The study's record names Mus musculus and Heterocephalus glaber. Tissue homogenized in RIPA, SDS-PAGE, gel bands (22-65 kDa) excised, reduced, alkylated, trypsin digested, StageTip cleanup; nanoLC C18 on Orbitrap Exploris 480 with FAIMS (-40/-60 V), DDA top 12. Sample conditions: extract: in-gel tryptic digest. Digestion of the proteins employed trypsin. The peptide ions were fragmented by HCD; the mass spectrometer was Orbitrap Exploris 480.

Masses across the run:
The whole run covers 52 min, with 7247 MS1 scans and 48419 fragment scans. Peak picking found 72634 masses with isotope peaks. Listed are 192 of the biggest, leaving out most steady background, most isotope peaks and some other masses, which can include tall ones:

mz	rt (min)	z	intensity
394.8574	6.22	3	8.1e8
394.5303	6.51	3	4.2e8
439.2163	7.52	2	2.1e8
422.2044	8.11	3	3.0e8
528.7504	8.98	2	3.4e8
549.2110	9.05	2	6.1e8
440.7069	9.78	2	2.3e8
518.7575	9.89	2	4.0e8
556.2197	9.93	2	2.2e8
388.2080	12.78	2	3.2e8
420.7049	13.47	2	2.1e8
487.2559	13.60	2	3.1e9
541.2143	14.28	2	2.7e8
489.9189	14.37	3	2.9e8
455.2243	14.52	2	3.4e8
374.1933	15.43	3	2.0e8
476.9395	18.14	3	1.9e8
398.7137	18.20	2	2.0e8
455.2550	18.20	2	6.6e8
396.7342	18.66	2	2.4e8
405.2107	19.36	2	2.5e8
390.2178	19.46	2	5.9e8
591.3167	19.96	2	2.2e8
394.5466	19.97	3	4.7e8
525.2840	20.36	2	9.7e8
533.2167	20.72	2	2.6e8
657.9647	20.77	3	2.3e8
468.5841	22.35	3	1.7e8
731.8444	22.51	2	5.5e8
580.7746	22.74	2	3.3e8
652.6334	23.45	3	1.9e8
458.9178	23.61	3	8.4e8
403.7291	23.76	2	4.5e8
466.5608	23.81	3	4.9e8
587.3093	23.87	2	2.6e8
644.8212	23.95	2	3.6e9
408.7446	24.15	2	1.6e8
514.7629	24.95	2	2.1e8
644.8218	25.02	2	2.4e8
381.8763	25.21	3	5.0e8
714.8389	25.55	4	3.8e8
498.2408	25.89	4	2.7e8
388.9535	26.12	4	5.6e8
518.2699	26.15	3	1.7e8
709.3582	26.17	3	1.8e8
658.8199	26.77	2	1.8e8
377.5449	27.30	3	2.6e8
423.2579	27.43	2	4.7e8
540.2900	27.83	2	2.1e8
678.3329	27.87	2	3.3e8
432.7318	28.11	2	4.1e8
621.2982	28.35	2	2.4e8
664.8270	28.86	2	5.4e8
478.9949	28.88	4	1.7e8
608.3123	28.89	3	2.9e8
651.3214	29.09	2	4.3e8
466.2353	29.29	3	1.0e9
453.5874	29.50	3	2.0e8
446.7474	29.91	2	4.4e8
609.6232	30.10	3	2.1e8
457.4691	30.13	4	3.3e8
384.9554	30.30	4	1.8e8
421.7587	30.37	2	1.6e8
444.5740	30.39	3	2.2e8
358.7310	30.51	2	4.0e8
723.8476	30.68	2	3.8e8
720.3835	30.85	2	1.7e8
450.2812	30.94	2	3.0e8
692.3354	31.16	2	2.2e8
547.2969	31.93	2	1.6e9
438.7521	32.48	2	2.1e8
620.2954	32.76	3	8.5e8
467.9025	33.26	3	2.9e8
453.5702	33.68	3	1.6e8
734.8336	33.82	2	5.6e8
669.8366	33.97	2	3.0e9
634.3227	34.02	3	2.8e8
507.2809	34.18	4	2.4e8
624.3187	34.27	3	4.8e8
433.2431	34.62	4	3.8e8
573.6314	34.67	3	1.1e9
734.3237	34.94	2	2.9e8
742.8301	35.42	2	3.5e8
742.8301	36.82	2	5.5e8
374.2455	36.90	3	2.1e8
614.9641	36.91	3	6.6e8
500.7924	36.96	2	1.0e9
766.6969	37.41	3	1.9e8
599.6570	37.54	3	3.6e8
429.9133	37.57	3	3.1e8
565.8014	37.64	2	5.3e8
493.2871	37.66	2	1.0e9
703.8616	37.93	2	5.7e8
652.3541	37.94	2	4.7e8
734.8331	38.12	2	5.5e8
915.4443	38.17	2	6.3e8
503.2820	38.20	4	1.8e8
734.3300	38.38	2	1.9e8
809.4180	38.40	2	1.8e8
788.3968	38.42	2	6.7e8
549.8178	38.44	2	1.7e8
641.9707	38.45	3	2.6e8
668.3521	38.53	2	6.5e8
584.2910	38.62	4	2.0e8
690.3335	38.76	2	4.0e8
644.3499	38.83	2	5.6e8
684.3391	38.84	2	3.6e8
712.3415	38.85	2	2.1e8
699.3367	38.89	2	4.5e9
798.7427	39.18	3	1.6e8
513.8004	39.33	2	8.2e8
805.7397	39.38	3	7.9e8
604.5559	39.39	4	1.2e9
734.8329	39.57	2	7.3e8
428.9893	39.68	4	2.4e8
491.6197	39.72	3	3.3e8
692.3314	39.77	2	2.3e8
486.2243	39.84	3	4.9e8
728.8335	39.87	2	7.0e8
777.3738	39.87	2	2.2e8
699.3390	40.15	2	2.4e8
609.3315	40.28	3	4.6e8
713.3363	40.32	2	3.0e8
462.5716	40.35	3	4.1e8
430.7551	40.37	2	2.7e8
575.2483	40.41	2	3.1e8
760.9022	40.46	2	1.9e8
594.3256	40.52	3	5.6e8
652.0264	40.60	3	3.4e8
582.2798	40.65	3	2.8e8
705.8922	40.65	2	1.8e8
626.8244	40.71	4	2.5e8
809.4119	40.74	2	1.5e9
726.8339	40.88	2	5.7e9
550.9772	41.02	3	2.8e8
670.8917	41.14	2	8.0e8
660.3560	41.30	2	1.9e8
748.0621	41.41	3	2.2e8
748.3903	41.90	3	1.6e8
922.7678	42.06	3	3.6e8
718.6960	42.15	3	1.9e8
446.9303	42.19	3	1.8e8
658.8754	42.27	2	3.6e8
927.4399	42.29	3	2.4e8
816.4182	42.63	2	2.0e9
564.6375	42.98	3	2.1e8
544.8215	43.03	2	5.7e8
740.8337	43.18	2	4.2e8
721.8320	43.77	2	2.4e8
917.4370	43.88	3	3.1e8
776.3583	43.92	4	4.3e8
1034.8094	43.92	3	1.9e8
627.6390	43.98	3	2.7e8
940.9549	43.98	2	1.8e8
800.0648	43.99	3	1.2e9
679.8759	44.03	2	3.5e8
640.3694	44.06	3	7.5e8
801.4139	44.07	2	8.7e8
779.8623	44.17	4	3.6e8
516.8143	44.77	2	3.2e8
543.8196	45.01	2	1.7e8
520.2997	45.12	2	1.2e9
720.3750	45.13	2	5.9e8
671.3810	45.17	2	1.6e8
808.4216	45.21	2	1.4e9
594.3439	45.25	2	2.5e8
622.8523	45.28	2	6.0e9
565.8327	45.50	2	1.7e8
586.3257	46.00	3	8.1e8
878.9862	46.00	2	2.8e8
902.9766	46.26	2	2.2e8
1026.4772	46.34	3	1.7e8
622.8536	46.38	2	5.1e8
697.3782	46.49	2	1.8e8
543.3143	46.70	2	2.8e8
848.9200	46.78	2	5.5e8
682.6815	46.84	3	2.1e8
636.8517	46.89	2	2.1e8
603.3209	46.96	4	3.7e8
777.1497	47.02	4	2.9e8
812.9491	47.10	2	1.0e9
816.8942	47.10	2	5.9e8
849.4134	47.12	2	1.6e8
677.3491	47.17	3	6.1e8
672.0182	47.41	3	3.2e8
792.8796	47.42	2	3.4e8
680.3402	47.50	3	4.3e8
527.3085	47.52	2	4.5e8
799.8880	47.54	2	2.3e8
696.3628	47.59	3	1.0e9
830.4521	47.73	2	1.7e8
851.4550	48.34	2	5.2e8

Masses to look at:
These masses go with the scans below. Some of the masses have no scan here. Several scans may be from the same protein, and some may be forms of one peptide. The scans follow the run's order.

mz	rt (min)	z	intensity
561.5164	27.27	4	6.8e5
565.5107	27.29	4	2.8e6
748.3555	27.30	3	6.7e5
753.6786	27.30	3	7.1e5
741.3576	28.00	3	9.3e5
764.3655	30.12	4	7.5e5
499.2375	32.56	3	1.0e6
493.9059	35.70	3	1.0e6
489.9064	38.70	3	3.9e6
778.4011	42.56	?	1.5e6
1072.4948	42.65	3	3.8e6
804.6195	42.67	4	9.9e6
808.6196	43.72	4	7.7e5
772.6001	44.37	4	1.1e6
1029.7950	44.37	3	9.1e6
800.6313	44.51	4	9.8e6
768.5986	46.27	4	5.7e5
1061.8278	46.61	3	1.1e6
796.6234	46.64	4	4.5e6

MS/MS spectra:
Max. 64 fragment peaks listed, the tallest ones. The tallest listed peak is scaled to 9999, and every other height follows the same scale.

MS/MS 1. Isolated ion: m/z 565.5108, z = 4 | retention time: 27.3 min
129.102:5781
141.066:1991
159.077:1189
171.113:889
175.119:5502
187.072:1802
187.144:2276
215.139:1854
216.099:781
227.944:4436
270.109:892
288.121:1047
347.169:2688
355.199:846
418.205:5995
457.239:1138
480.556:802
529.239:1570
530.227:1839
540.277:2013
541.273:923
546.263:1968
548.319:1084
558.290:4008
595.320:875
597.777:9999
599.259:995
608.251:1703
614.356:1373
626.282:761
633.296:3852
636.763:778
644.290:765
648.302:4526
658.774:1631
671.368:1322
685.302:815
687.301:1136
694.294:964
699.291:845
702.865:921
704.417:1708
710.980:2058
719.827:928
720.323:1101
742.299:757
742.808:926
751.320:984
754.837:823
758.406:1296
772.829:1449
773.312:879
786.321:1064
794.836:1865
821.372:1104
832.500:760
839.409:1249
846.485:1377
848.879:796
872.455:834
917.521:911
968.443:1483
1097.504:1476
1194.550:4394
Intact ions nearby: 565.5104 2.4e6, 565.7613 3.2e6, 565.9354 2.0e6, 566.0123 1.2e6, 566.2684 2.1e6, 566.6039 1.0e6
ID: KAEGATLSNATGAVESTSQAGDR plus a calcium ion in place of two protons (+37.947 Da), site not determined
Assignment confidence: 0.90
From: Protein kinase C and casein kinase substrate in neurons protein 1 (Pacsin1, Q61644, Mus musculus)
Interpreted peaks:
y1+	175.119
y3+	347.169
y4+	418.205
b5+	457.239
y5-NH3+	529.239
b6-H2O+	540.277
y5+	546.263
b6+	558.290
y12++	608.251
y6+	633.296
y13++	658.774
b7+	671.368
y14++	694.294
b15++	719.827
b15++ M+1	720.323
y15-NH3++	742.808
y15++	751.320
b16-NH3++	754.837
b8+	758.406
y16-NH3++	786.321
y16++	794.836
y8+	821.372
b18-NH3++	848.879
b9+	872.455

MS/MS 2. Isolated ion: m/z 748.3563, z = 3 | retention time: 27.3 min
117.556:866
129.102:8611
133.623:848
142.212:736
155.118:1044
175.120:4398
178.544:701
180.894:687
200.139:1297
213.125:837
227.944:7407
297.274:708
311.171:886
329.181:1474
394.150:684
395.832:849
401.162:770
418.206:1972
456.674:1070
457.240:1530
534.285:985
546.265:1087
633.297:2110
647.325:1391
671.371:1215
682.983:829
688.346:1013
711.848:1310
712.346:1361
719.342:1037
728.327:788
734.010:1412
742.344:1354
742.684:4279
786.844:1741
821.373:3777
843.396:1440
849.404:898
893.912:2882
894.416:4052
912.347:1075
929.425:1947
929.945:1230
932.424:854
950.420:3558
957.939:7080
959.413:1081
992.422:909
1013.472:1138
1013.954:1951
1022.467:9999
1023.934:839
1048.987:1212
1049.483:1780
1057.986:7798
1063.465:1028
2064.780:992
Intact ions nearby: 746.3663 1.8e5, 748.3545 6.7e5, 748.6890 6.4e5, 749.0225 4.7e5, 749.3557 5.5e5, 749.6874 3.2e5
ID: not identified

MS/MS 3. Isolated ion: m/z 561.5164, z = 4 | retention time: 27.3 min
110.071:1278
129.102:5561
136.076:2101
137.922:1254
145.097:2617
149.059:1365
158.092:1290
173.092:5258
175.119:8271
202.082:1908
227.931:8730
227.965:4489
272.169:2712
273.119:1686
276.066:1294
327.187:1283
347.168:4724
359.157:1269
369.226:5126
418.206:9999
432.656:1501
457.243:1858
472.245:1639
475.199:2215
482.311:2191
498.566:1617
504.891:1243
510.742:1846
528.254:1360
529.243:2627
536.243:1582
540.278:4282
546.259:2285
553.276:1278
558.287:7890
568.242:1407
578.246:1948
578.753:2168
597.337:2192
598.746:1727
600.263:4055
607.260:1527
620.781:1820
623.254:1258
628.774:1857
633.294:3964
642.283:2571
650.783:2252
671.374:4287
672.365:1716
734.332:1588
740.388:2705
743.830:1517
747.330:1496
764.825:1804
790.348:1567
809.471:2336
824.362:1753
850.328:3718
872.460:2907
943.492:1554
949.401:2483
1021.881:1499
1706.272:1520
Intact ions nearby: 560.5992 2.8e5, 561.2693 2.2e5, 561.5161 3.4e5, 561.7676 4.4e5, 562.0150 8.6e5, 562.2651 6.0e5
Relative to scan 1, this peptide measures about 15.98 Da lighter. Shared peaks include that scan's b6+, b7+, b9+, y1+, y3+, y4+, y5+ and y6+. Shifted by that mass, divided by the ion's charge: that scan's y12++ to 600.263, y13++ to 650.783.
ID: KAEGATLSNATGAVESTSQAGDR with a sodium ion in place of a proton (+21.982 Da) (unlocalised)
Assignment confidence: 0.90
From: Protein kinase C and casein kinase substrate in neurons protein 1 (Pacsin1, Q61644, Mus musculus)
Interpreted peaks:
AT-CO internal	145.097
y1-NH3+	158.092
AT internal	173.092
y1+	175.119
SN internal	202.082
y2-NH3+	273.119
b7-H2O++	327.187
y3+	347.168
y7-NH3++	359.157
y4+	418.206
b5+	457.243
b10++	472.245
y5-H2O+	528.254
y5-NH3+	529.243
y10++	536.243
b6-H2O+	540.278
y5+	546.259
b6+	558.287
y12++	600.263
y6+	633.294
y13-NH3++	642.283
y13++	650.783
b7+	671.374
y7+	734.332
b8-H2O+	740.388
b9+	872.460
b10+	943.492

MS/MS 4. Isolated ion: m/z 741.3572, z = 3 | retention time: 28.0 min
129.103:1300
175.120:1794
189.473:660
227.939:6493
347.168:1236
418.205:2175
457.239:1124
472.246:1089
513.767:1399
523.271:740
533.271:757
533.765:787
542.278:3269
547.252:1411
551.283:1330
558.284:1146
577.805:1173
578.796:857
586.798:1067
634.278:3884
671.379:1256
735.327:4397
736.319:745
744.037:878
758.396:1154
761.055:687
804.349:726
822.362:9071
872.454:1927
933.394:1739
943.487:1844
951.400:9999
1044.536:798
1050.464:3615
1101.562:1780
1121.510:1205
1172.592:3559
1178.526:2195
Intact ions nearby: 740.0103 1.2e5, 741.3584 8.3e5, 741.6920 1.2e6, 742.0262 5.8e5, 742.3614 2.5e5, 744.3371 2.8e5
Compared with scan 3, this peptide measures about 20.99 Da lighter. Recurring here: scan 3's b6+, b7+, b9+, b10+, b10++, y1+, y3+ and y4+.
ID: KAEGATLSNATGAVESTSQ[+0.9840]AGDR
Assignment confidence: 0.99
From: Protein kinase C and casein kinase substrate in neurons protein 1 (Pacsin1, Q61644, Mus musculus)
Interpreted peaks:
y1+	175.120
y3+	347.168
y4+	418.205
b5+	457.239
b10++	472.246
b11-H2O++	513.767
b12-H2O++	542.278
y5+	547.252
b12++	551.283
b6+	558.284
b13++	586.798
y6+	634.278
b7+	671.379
y7+	735.327
b8+	758.396
y8-H2O+	804.349
y8+	822.362
b9+	872.454
y9-H2O+	933.394
b10+	943.487
y9+	951.400
b11+	1044.536
y10+	1050.464
b12+	1101.562
y11+	1121.510
b13+	1172.592
y12+	1178.526

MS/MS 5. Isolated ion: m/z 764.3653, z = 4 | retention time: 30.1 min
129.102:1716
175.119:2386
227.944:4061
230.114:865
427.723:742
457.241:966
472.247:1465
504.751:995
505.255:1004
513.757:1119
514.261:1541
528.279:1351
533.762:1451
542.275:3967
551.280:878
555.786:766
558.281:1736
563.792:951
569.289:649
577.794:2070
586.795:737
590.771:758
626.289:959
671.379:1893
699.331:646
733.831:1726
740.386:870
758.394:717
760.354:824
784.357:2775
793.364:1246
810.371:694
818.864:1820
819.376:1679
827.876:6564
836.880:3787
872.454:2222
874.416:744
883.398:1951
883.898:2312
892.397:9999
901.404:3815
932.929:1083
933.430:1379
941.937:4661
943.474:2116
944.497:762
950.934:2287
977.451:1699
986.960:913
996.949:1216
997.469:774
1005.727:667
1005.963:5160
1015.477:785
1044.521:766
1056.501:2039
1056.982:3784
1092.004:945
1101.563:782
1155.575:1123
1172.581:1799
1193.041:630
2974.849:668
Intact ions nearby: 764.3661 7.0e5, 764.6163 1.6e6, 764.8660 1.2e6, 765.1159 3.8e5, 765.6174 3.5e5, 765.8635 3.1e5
ID: no peptide assigned

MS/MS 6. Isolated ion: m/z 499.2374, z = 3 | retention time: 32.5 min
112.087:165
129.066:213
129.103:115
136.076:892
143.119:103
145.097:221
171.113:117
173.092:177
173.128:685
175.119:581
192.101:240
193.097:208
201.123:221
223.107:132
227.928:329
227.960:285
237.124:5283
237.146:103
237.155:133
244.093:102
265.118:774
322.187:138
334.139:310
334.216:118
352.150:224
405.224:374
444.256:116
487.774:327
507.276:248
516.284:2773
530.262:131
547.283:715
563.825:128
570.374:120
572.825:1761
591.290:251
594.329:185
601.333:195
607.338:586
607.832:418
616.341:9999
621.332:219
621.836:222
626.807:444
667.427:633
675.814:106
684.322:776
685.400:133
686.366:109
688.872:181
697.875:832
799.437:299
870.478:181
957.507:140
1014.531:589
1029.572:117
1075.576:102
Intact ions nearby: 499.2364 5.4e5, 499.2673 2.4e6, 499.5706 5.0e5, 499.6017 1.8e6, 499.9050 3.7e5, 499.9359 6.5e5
ID: GADAQEDLRW[+31.9898]FR
Assignment confidence: 0.40
From: Protein kinase C and casein kinase substrate in neurons protein 1 (Pacsin1, Q61644, Mus musculus), if the peptide is right
Interpreted peaks:
R-NH3 immonium	112.087
b2+	129.066
y1+	175.119
b3+	244.093
y2+	322.187
y5++	405.224
y8++	591.290
y9++	626.807
y10-NH3++	675.814
y10++	684.322

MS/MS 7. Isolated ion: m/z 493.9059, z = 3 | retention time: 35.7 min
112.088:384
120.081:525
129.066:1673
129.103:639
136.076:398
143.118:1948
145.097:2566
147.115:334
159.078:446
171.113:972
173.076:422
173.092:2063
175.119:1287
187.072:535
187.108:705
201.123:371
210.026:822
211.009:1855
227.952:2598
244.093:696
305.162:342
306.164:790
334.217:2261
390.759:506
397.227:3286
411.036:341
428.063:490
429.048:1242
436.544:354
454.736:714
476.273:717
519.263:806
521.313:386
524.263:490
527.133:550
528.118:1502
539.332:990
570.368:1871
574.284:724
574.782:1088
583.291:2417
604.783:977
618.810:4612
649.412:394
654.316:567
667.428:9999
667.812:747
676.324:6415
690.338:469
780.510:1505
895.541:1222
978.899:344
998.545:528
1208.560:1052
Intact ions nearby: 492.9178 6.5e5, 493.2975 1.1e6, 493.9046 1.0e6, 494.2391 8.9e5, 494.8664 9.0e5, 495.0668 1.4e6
ID: GADAQEDLRW[+15.9949]FR
Assignment confidence: 0.75
From: Protein kinase C and casein kinase substrate in neurons protein 1 (Pacsin1, Q61644, Mus musculus), if the peptide is right
Interpreted peaks:
R-NH3 immonium	112.088
F immonium	120.081
b2+	129.066
y1+	175.119
b3+	244.093
y2-NH3+	305.162
y5++	397.227
y6++	454.736
y7++	519.263
y3+	524.263
y8-H2O++	574.284
y8-NH3++	574.782
y8++	583.291
y9++	618.810
y10-NH3++	667.812
y10++	676.324

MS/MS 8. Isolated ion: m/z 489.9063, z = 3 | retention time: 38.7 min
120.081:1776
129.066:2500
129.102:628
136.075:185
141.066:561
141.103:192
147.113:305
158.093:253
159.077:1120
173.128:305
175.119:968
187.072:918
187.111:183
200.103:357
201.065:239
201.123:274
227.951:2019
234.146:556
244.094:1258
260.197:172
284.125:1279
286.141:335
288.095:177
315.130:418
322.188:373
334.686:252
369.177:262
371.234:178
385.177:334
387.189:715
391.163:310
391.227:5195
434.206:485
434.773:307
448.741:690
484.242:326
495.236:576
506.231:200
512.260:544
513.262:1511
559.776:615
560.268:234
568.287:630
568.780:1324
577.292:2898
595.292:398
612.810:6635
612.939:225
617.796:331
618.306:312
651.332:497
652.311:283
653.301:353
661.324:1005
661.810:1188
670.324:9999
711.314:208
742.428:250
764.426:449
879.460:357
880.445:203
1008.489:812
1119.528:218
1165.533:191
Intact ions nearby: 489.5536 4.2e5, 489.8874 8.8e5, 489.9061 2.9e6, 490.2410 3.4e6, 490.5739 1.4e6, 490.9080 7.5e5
ID: GADAQEDLRW[+3.9949]FR
Assignment confidence: 0.90
From: Protein kinase C and casein kinase substrate in neurons protein 1 (Pacsin1, Q61644, Mus musculus)
Interpreted peaks:
F immonium	120.081
b2+	129.066
y1-NH3+	158.093
AD-CO internal	159.077
y1+	175.119
AD internal	187.072
AQ internal	200.103
b3+	244.094
b4+	315.130
y2+	322.188
y4++	334.686
y5++	391.227
y6++	448.741
y3-NH3+	495.236
y3+	512.260
y7++	513.262
y8-H2O++	568.287
y8-NH3++	568.780
y8++	577.292
y9++	612.810
y4-NH3+	651.332
y10-H2O++	661.324
y10-NH3++	661.810
y10++	670.324
y5-NH3+	764.426
y7-NH3+	1008.489

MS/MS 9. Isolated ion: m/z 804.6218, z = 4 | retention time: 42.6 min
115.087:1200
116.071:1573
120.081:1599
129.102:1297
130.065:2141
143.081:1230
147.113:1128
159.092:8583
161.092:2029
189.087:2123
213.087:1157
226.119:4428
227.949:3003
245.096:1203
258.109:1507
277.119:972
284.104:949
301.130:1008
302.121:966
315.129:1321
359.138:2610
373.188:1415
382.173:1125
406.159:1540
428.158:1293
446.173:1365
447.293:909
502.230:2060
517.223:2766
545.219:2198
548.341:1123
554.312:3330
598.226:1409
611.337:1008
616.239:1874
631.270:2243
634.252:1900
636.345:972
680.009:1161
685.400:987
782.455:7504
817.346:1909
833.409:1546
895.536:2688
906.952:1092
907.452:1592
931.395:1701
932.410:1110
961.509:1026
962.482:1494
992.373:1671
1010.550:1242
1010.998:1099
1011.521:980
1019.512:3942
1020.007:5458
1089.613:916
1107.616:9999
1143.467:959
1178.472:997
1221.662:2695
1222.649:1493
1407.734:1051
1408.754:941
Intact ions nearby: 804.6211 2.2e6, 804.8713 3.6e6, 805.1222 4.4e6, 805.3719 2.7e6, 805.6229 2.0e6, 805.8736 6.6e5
ID: STSGPGM[+15.9949]PM[+15.9949]NWPQFEEWNPDLPHTTAKK
Assignment confidence: 0.99
From: Protein kinase C and casein kinase substrate in neurons protein 1 (Pacsin1, Q61644, Mus musculus)
Interpreted peaks:
F immonium	120.081
y1-H2O+	129.102
y1+	147.113
W immonium	159.092
a2+	161.092
b2+	189.087
PD internal	213.087
PQ internal	226.119
M[+15.9949]P internal	245.096
b3-H2O+	258.109
FE internal	277.119
NW internal	301.130
b4-H2O+	315.129
PM[+15.9949]N internal	359.138
PQF internal	373.188
FEE internal	406.159
y4+	447.293
PQFE internal	502.230
PM[+15.9949]NW internal	545.219
y5+	548.341
y10++	554.312
y11++	611.337
b7-H2O+	616.239
PQFEE internal	631.270
b7+	634.252
PHTTAK internal	636.345
y17+++	680.009
y6+	685.400
y7+	782.455
y14++	833.409
y8+	895.536
y15++	906.952
y15++ M+1	907.452
b10+	992.373
y17-NH3++	1010.998
y17++	1019.512
y17++ M+1	1020.007
y10-H2O+	1089.613
y10+	1107.616
b11+	1178.472
y11+	1221.662
y12+	1407.734

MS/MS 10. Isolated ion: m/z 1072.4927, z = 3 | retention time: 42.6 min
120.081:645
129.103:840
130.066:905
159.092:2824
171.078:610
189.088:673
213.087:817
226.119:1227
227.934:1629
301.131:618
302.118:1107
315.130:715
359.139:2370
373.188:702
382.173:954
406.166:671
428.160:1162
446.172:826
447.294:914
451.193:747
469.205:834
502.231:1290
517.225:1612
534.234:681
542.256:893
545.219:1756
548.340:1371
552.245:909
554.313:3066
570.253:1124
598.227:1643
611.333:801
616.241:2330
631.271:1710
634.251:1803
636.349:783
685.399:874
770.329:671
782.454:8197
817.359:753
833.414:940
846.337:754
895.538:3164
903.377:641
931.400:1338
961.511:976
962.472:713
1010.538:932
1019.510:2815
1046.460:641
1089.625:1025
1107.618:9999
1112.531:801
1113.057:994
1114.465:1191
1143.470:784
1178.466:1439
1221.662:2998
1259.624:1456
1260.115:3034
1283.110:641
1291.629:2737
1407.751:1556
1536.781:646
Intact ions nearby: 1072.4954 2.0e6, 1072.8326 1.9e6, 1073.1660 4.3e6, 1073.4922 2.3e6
Same neutral mass as scan 9, at another charge and at about the same time. The peaks in common include that scan's y8+, y10+, y10++, y11+, y11++, y12+, y14++ and y17++.
ID: STSGPGM[+15.9949]PM[+15.9949]NWPQFEEWNPDLPHTTAKK
Assignment confidence: 0.99
From: Protein kinase C and casein kinase substrate in neurons protein 1 (Pacsin1, Q61644, Mus musculus)
Interpreted peaks:
F immonium	120.081
y1-H2O+	129.103
W immonium	159.092
b2-H2O+	171.078
b2+	189.088
PD internal	213.087
PQ internal	226.119
NW internal	301.131
PGM[+15.9949] internal	302.118
b4-H2O+	315.130
PM[+15.9949]N internal	359.139
PQF internal	373.188
y4+	447.294
b6-H2O+	469.205
PQFE internal	502.231
PM[+15.9949]NW internal	545.219
y5+	548.340
y10++	554.313
b7-CH4SO+	570.253
y11++	611.333
b7-H2O+	616.241
PQFEE internal	631.271
b7+	634.251
PHTTAK internal	636.349
y6+	685.399
PM[+15.9949]NWPQ internal	770.329
y7+	782.454
PQFEEW internal	817.359
y14++	833.414
y8+	895.538
y16-NH3++	962.472
y17++	1019.510
y10+	1107.618
b11-CH4SO+	1114.465
b11+	1178.466
y11+	1221.662
y21-NH3++	1283.110
y21++	1291.629
y12+	1407.751
y13+	1536.781

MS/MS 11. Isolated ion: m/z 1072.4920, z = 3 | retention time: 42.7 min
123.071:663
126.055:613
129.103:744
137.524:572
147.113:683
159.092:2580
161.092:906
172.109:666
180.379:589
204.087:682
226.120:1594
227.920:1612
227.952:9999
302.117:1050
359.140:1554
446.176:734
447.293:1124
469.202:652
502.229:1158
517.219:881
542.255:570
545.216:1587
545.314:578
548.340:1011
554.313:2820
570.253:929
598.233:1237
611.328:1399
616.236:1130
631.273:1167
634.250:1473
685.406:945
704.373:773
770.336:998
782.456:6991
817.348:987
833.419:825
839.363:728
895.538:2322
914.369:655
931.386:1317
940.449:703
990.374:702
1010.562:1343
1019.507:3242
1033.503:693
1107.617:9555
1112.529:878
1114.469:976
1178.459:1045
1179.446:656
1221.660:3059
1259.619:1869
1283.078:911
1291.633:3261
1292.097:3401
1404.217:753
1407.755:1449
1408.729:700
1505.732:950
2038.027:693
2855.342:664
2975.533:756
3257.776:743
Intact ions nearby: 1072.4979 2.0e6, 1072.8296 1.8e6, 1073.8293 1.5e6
The same precursor as scan 10 and at about the same time. The peaks in common include that scan's y8+, y10+, y10++, y11+, y11++, y12+, y14++ and y17++.
ID: STSGPGM[+15.9949]PM[+15.9949]NWPQFEEWNPDLPHTTAKK
Assignment confidence: 0.99
From: Protein kinase C and casein kinase substrate in neurons protein 1 (Pacsin1, Q61644, Mus musculus)
Interpreted peaks:
y1-H2O+	129.103
y1+	147.113
W immonium	159.092
a2+	161.092
PQ internal	226.120
PGM[+15.9949] internal	302.117
PM[+15.9949]N internal	359.140
y4+	447.293
b6-H2O+	469.202
PQFE internal	502.229
PM[+15.9949]NW internal	545.216
y10-H2O++	545.314
y5+	548.340
y10++	554.313
b7-CH4SO+	570.253
y11++	611.328
b7-H2O+	616.236
PQFEE internal	631.273
b7+	634.250
y6+	685.406
y12++	704.373
y7+	782.456
PQFEEW internal	817.348
y14++	833.419
y8+	895.538
y9+	1010.562
y17++	1019.507
y10+	1107.617
b11-CH4SO+	1114.469
b11+	1178.459
y11+	1221.660
y12+	1407.755
y17+	2038.027

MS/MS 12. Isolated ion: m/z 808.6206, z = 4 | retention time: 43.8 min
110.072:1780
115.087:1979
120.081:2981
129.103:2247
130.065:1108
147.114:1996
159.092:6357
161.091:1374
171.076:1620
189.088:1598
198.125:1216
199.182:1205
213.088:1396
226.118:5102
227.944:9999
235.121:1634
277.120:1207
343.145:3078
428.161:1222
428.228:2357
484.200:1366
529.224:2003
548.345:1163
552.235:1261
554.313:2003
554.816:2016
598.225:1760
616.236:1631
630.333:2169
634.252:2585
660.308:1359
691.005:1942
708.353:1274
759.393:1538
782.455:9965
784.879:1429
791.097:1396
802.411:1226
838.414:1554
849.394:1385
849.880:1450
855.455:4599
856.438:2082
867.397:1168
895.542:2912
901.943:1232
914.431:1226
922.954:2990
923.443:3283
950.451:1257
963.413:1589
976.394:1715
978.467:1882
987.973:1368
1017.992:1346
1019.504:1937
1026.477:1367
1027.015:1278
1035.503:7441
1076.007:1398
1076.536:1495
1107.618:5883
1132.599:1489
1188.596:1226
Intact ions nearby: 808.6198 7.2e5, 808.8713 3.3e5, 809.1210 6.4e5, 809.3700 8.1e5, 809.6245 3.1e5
ID: STSGPGM[+15.9949]PMNWPQFEEW[+31.9898]NPDLPHTTAKK
Assignment confidence: 0.25
Other candidates: STSGP[+15.9949]GMPMNWPQFEEW[+31.9898]NPDLPHTTAKK (0.10)
The doubt is over which residue is modified.
From: Protein kinase C and casein kinase substrate in neurons protein 1 (Pacsin1, Q61644, Mus musculus), if the peptide is right
Interpreted peaks for the first candidate:
H immonium	110.072
F immonium	120.081
y1-H2O+	129.103
y1+	147.114
W immonium	159.092
a2+	161.091
b2-H2O+	171.076
b2+	189.088
PQ-CO internal	198.125
PD internal	213.088
PQ internal	226.118
PH internal	235.121
FE internal	277.120
PMN internal	343.145
PMNW internal	529.224
y5+	548.345
y10++	554.313
y10++ M+1	554.816
b7-H2O+	616.236
b7+	634.252
y7+	782.455
y8+	895.542
y15-NH3++	914.431
y15++	922.954
b10+	976.394
y16-NH3++	978.467
y17++	1035.503
y10+	1107.618

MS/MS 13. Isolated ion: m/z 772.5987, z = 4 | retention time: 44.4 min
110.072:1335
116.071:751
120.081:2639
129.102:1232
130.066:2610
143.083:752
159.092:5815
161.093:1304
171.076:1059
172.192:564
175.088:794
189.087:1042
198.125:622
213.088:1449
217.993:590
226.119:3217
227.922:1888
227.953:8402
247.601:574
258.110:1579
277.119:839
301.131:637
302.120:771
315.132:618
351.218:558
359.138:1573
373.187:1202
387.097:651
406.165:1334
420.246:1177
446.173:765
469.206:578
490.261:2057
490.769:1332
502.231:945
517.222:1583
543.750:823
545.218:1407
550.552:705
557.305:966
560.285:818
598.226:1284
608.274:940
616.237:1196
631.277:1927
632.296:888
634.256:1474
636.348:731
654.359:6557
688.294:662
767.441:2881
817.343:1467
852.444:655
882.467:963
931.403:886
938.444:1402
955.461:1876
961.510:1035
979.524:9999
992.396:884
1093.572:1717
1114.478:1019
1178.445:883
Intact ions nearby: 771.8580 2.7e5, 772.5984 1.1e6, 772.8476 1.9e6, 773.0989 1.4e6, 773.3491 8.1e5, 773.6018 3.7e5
Against scan 11, this peptide measures about 128.09 Da lighter. The peaks in common include scan 11's b7+ and b11+. Moved by the same mass: that scan's y5+ to 420.246 (y4+ here), y6+ to 557.305 (y5+ here), y7+ to 654.359 (y6+ here), y8+ to 767.441 (y7+ here), y9+ to 882.467 (y8+ here).
ID: STSGPGM[+15.9949]PM[+15.9949]NWPQFEEWNPDLPHTTAK
Assignment confidence: 0.90
From: Protein kinase C and casein kinase substrate in neurons protein 1 (Pacsin1, Q61644, Mus musculus)
Interpreted peaks:
H immonium	110.072
F immonium	120.081
y1-H2O+	129.102
W immonium	159.092
a2+	161.093
b2-H2O+	171.076
b2+	189.087
PQ-CO internal	198.125
PD internal	213.088
PQ internal	226.119
b3-H2O+	258.110
FE internal	277.119
NW internal	301.131
PGM[+15.9949] internal	302.120
b4-H2O+	315.132
PM[+15.9949]N internal	359.138
PQF internal	373.187
FEE internal	406.165
y4+	420.246
b6-H2O+	469.206
y9++	490.261
PQFE internal	502.231
PM[+15.9949]NW internal	545.218
y5+	557.305
PDLPH internal	560.285
b7-H2O+	616.237
PQFEE internal	631.277
b7+	634.256
y6-H2O+	636.348
y6+	654.359
y7+	767.441
y8+	882.467
y16++	955.461
y9-H2O+	961.510
y9+	979.524
b10+	992.396
y10+	1093.572
b11+	1178.445

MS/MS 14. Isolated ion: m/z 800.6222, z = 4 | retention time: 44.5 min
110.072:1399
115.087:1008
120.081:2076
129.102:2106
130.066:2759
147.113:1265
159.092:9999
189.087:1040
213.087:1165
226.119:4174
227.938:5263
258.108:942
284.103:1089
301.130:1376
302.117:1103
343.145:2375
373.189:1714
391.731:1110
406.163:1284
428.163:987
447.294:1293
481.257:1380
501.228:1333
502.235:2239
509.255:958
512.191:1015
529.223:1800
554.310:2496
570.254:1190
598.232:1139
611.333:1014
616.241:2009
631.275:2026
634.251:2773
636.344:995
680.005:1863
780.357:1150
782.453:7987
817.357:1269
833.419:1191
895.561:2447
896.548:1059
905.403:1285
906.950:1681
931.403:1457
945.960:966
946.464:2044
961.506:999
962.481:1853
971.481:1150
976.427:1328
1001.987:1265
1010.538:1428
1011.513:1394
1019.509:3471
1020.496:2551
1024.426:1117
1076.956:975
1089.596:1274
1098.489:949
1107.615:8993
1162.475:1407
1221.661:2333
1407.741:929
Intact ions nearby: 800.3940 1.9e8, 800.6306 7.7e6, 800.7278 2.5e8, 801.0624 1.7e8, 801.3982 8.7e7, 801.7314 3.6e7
Compared with scan 11, the neutral mass is about 15.99 Da lighter. Recurring here: scan 11's y7+, y10+, y10++, y11+, y11++, y12+, y14++ and y17++. Shifted by that mass: that scan's b11+ to 1162.475.
ID: STSGPGM[+15.9949]PMNWPQFEEWNPDLPHTTAKK
Assignment confidence: 0.90
From: Protein kinase C and casein kinase substrate in neurons protein 1 (Pacsin1, Q61644, Mus musculus)
Interpreted peaks:
H immonium	110.072
F immonium	120.081
y1-H2O+	129.102
y1+	147.113
W immonium	159.092
b2+	189.087
PD internal	213.087
PQ internal	226.119
b3-H2O+	258.108
NW internal	301.130
PGM[+15.9949] internal	302.117
PMN internal	343.145
PQF internal	373.189
y7++	391.731
FEE internal	406.163
y4+	447.294
PMNW internal	529.223
y10++	554.310
b7-CH4SO+	570.254
y11++	611.333
b7-H2O+	616.241
PQFEE internal	631.275
b7+	634.251
PHTTAK internal	636.344
y17+++	680.005
y7+	782.453
PQFEEW internal	817.357
y14++	833.419
y15++	906.950
y17++	1019.509
y10-H2O+	1089.596
y10+	1107.615
b11+	1162.475
y11+	1221.661
y12+	1407.741

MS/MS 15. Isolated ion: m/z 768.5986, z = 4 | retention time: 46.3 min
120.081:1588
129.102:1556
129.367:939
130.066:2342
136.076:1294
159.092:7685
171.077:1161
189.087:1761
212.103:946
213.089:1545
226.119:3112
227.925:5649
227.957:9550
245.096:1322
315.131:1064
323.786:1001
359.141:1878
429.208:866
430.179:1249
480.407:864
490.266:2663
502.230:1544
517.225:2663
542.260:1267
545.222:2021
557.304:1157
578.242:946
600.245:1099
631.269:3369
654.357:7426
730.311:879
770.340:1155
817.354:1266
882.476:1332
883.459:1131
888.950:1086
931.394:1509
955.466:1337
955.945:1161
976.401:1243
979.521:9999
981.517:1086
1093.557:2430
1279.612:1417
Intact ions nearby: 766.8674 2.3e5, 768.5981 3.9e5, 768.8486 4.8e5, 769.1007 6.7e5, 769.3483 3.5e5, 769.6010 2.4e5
Relative to scan 13, the neutral mass is about 16.00 Da lighter. Shared peaks include scan 13's b2+, y5+, y6+, y8+, y9+, y9++, y10+ and y16++. Moved by the same mass: that scan's b10+ to 976.401.
ID: STSGPGMPM[+15.9949]NWPQFEEWNPDLPHTTAK
Assignment confidence: 0.80
Other candidates: STSGPGM[+15.9949]PMNWPQFEEWNPDLPHTTAK (0.10)
The doubt is over which residue is modified.
From: Protein kinase C and casein kinase substrate in neurons protein 1 (Pacsin1, Q61644, Mus musculus)
Interpreted peaks for the first candidate:
F immonium	120.081
y1-H2O+	129.102
W immonium	159.092
b2-H2O+	171.077
b2+	189.087
NP internal	212.103
PD internal	213.089
PQ internal	226.119
PM[+15.9949] internal	245.096
b4-H2O+	315.131
PM[+15.9949]N internal	359.141
y9++	490.266
PQFE internal	502.230
PM[+15.9949]NW internal	545.222
y5+	557.304
b7-H2O+	600.245
PQFEE internal	631.269
y6+	654.357
PQFEEW internal	817.354
y8+	882.476
y16++	955.466
b10+	976.401
y9+	979.521
y10+	1093.557

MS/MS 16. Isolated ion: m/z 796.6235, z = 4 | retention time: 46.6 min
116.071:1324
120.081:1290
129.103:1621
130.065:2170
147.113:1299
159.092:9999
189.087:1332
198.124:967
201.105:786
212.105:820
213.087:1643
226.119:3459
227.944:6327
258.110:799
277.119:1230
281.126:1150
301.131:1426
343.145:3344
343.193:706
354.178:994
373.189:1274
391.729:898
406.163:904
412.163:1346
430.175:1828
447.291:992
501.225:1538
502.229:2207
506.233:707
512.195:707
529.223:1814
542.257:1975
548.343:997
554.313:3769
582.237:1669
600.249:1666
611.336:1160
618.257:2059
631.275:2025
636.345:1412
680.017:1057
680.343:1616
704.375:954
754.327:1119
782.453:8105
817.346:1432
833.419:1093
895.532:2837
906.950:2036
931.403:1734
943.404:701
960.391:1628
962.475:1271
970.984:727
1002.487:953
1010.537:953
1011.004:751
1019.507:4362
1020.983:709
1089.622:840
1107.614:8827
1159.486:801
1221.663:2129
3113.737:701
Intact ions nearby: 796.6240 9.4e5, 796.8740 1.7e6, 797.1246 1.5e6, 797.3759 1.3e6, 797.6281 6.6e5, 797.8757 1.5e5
Against scan 14, the neutral mass is about 15.99 Da lighter. Shared peaks include that scan's y7++, y10+, y10++, y11+, y11++, y14++, y15++ and y17++. Moved by the same mass: that scan's b7+ to 618.257.
ID: STSGPGMPMNWPQFEEWNPDLPHTTAKK
Assignment confidence: 0.99
From: Protein kinase C and casein kinase substrate in neurons protein 1 (Pacsin1, Q61644, Mus musculus)
Interpreted peaks:
F immonium	120.081
y1-H2O+	129.103
y1+	147.113
W immonium	159.092
b2+	189.087
PQ-CO internal	198.124
NP internal	212.105
PD internal	213.087
PQ internal	226.119
b3-H2O+	258.110
FE internal	277.119
NW internal	301.131
PMN internal	343.145
PQF internal	373.189
y7++	391.729
FEE internal	406.163
EWN-H2O internal	412.163
EWN internal	430.175
y4+	447.291
PQFE internal	502.229
PMNW internal	529.223
y5+	548.343
y10++	554.313
b7-H2O+	600.249
y11++	611.336
b7+	618.257
PQFEE internal	631.275
PHTTAK internal	636.345
y12++	704.375
y7+	782.453
y14++	833.419
y8+	895.532
y15++	906.950
b10+	960.391
y16-NH3++	962.475
y16++	970.984
y17-NH3++	1011.004
y17++	1019.507
y10+	1107.614
y11+	1221.663

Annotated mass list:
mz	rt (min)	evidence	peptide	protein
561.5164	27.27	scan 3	KAEGATLSNATGAVESTSQAGDR with a sodium ion in place of a proton (+21.982 Da); the site is not settled	Pacsin1
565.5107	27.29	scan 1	KAEGATLSNATGAVESTSQAGDR plus a calcium ion in place of two protons (+37.947 Da), site not determined	Pacsin1
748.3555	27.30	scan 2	unknown	-
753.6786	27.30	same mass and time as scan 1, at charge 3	KAEGATLSNATGAVESTSQAGDR + a calcium ion in place of two protons (+37.947 Da) (site open)	Pacsin1
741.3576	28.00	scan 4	KAEGATLSNATGAVESTSQ[+0.9840]AGDR	Pacsin1
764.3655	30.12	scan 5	unknown	-
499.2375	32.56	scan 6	GADAQEDLRW[+31.9898]FR (only a guess)	Pacsin1, if the peptide is right
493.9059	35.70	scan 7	GADAQEDLRW[+15.9949]FR (uncertain)	Pacsin1, if the peptide is right
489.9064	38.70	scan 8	GADAQEDLRW[+3.9949]FR	Pacsin1
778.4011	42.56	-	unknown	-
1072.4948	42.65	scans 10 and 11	STSGPGM[+15.9949]PM[+15.9949]NWPQFEEWNPDLPHTTAKK	Pacsin1
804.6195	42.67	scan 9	STSGPGM[+15.9949]PM[+15.9949]NWPQFEEWNPDLPHTTAKK	Pacsin1
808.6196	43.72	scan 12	STSGPGM[+15.9949]PMNWPQFEEW[+31.9898]NPDLPHTTAKK (only a guess)	Pacsin1, if the peptide is right
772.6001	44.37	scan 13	STSGPGM[+15.9949]PM[+15.9949]NWPQFEEWNPDLPHTTAK	Pacsin1
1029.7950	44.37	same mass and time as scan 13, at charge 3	STSGPGM[+15.9949]PM[+15.9949]NWPQFEEWNPDLPHTTAK	Pacsin1
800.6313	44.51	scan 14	STSGPGM[+15.9949]PMNWPQFEEWNPDLPHTTAKK	Pacsin1
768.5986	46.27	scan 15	STSGPGMPM[+15.9949]NWPQFEEWNPDLPHTTAK (site uncertain)	Pacsin1
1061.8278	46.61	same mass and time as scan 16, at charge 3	STSGPGMPMNWPQFEEWNPDLPHTTAKK	Pacsin1
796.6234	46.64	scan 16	STSGPGMPMNWPQFEEWNPDLPHTTAKK	Pacsin1

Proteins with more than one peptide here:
- Scans 1, 3, 4, 8, 9, 10, 11, 13, 14, 15 and 16: 4 peptides of Protein kinase C and casein kinase substrate in neurons protein 1 (Pacsin1, Q61644, Mus musculus). These scans cover residues 274-313 and 319-341 of its 441 residues. Scans 6, 7 and 12 may belong here too.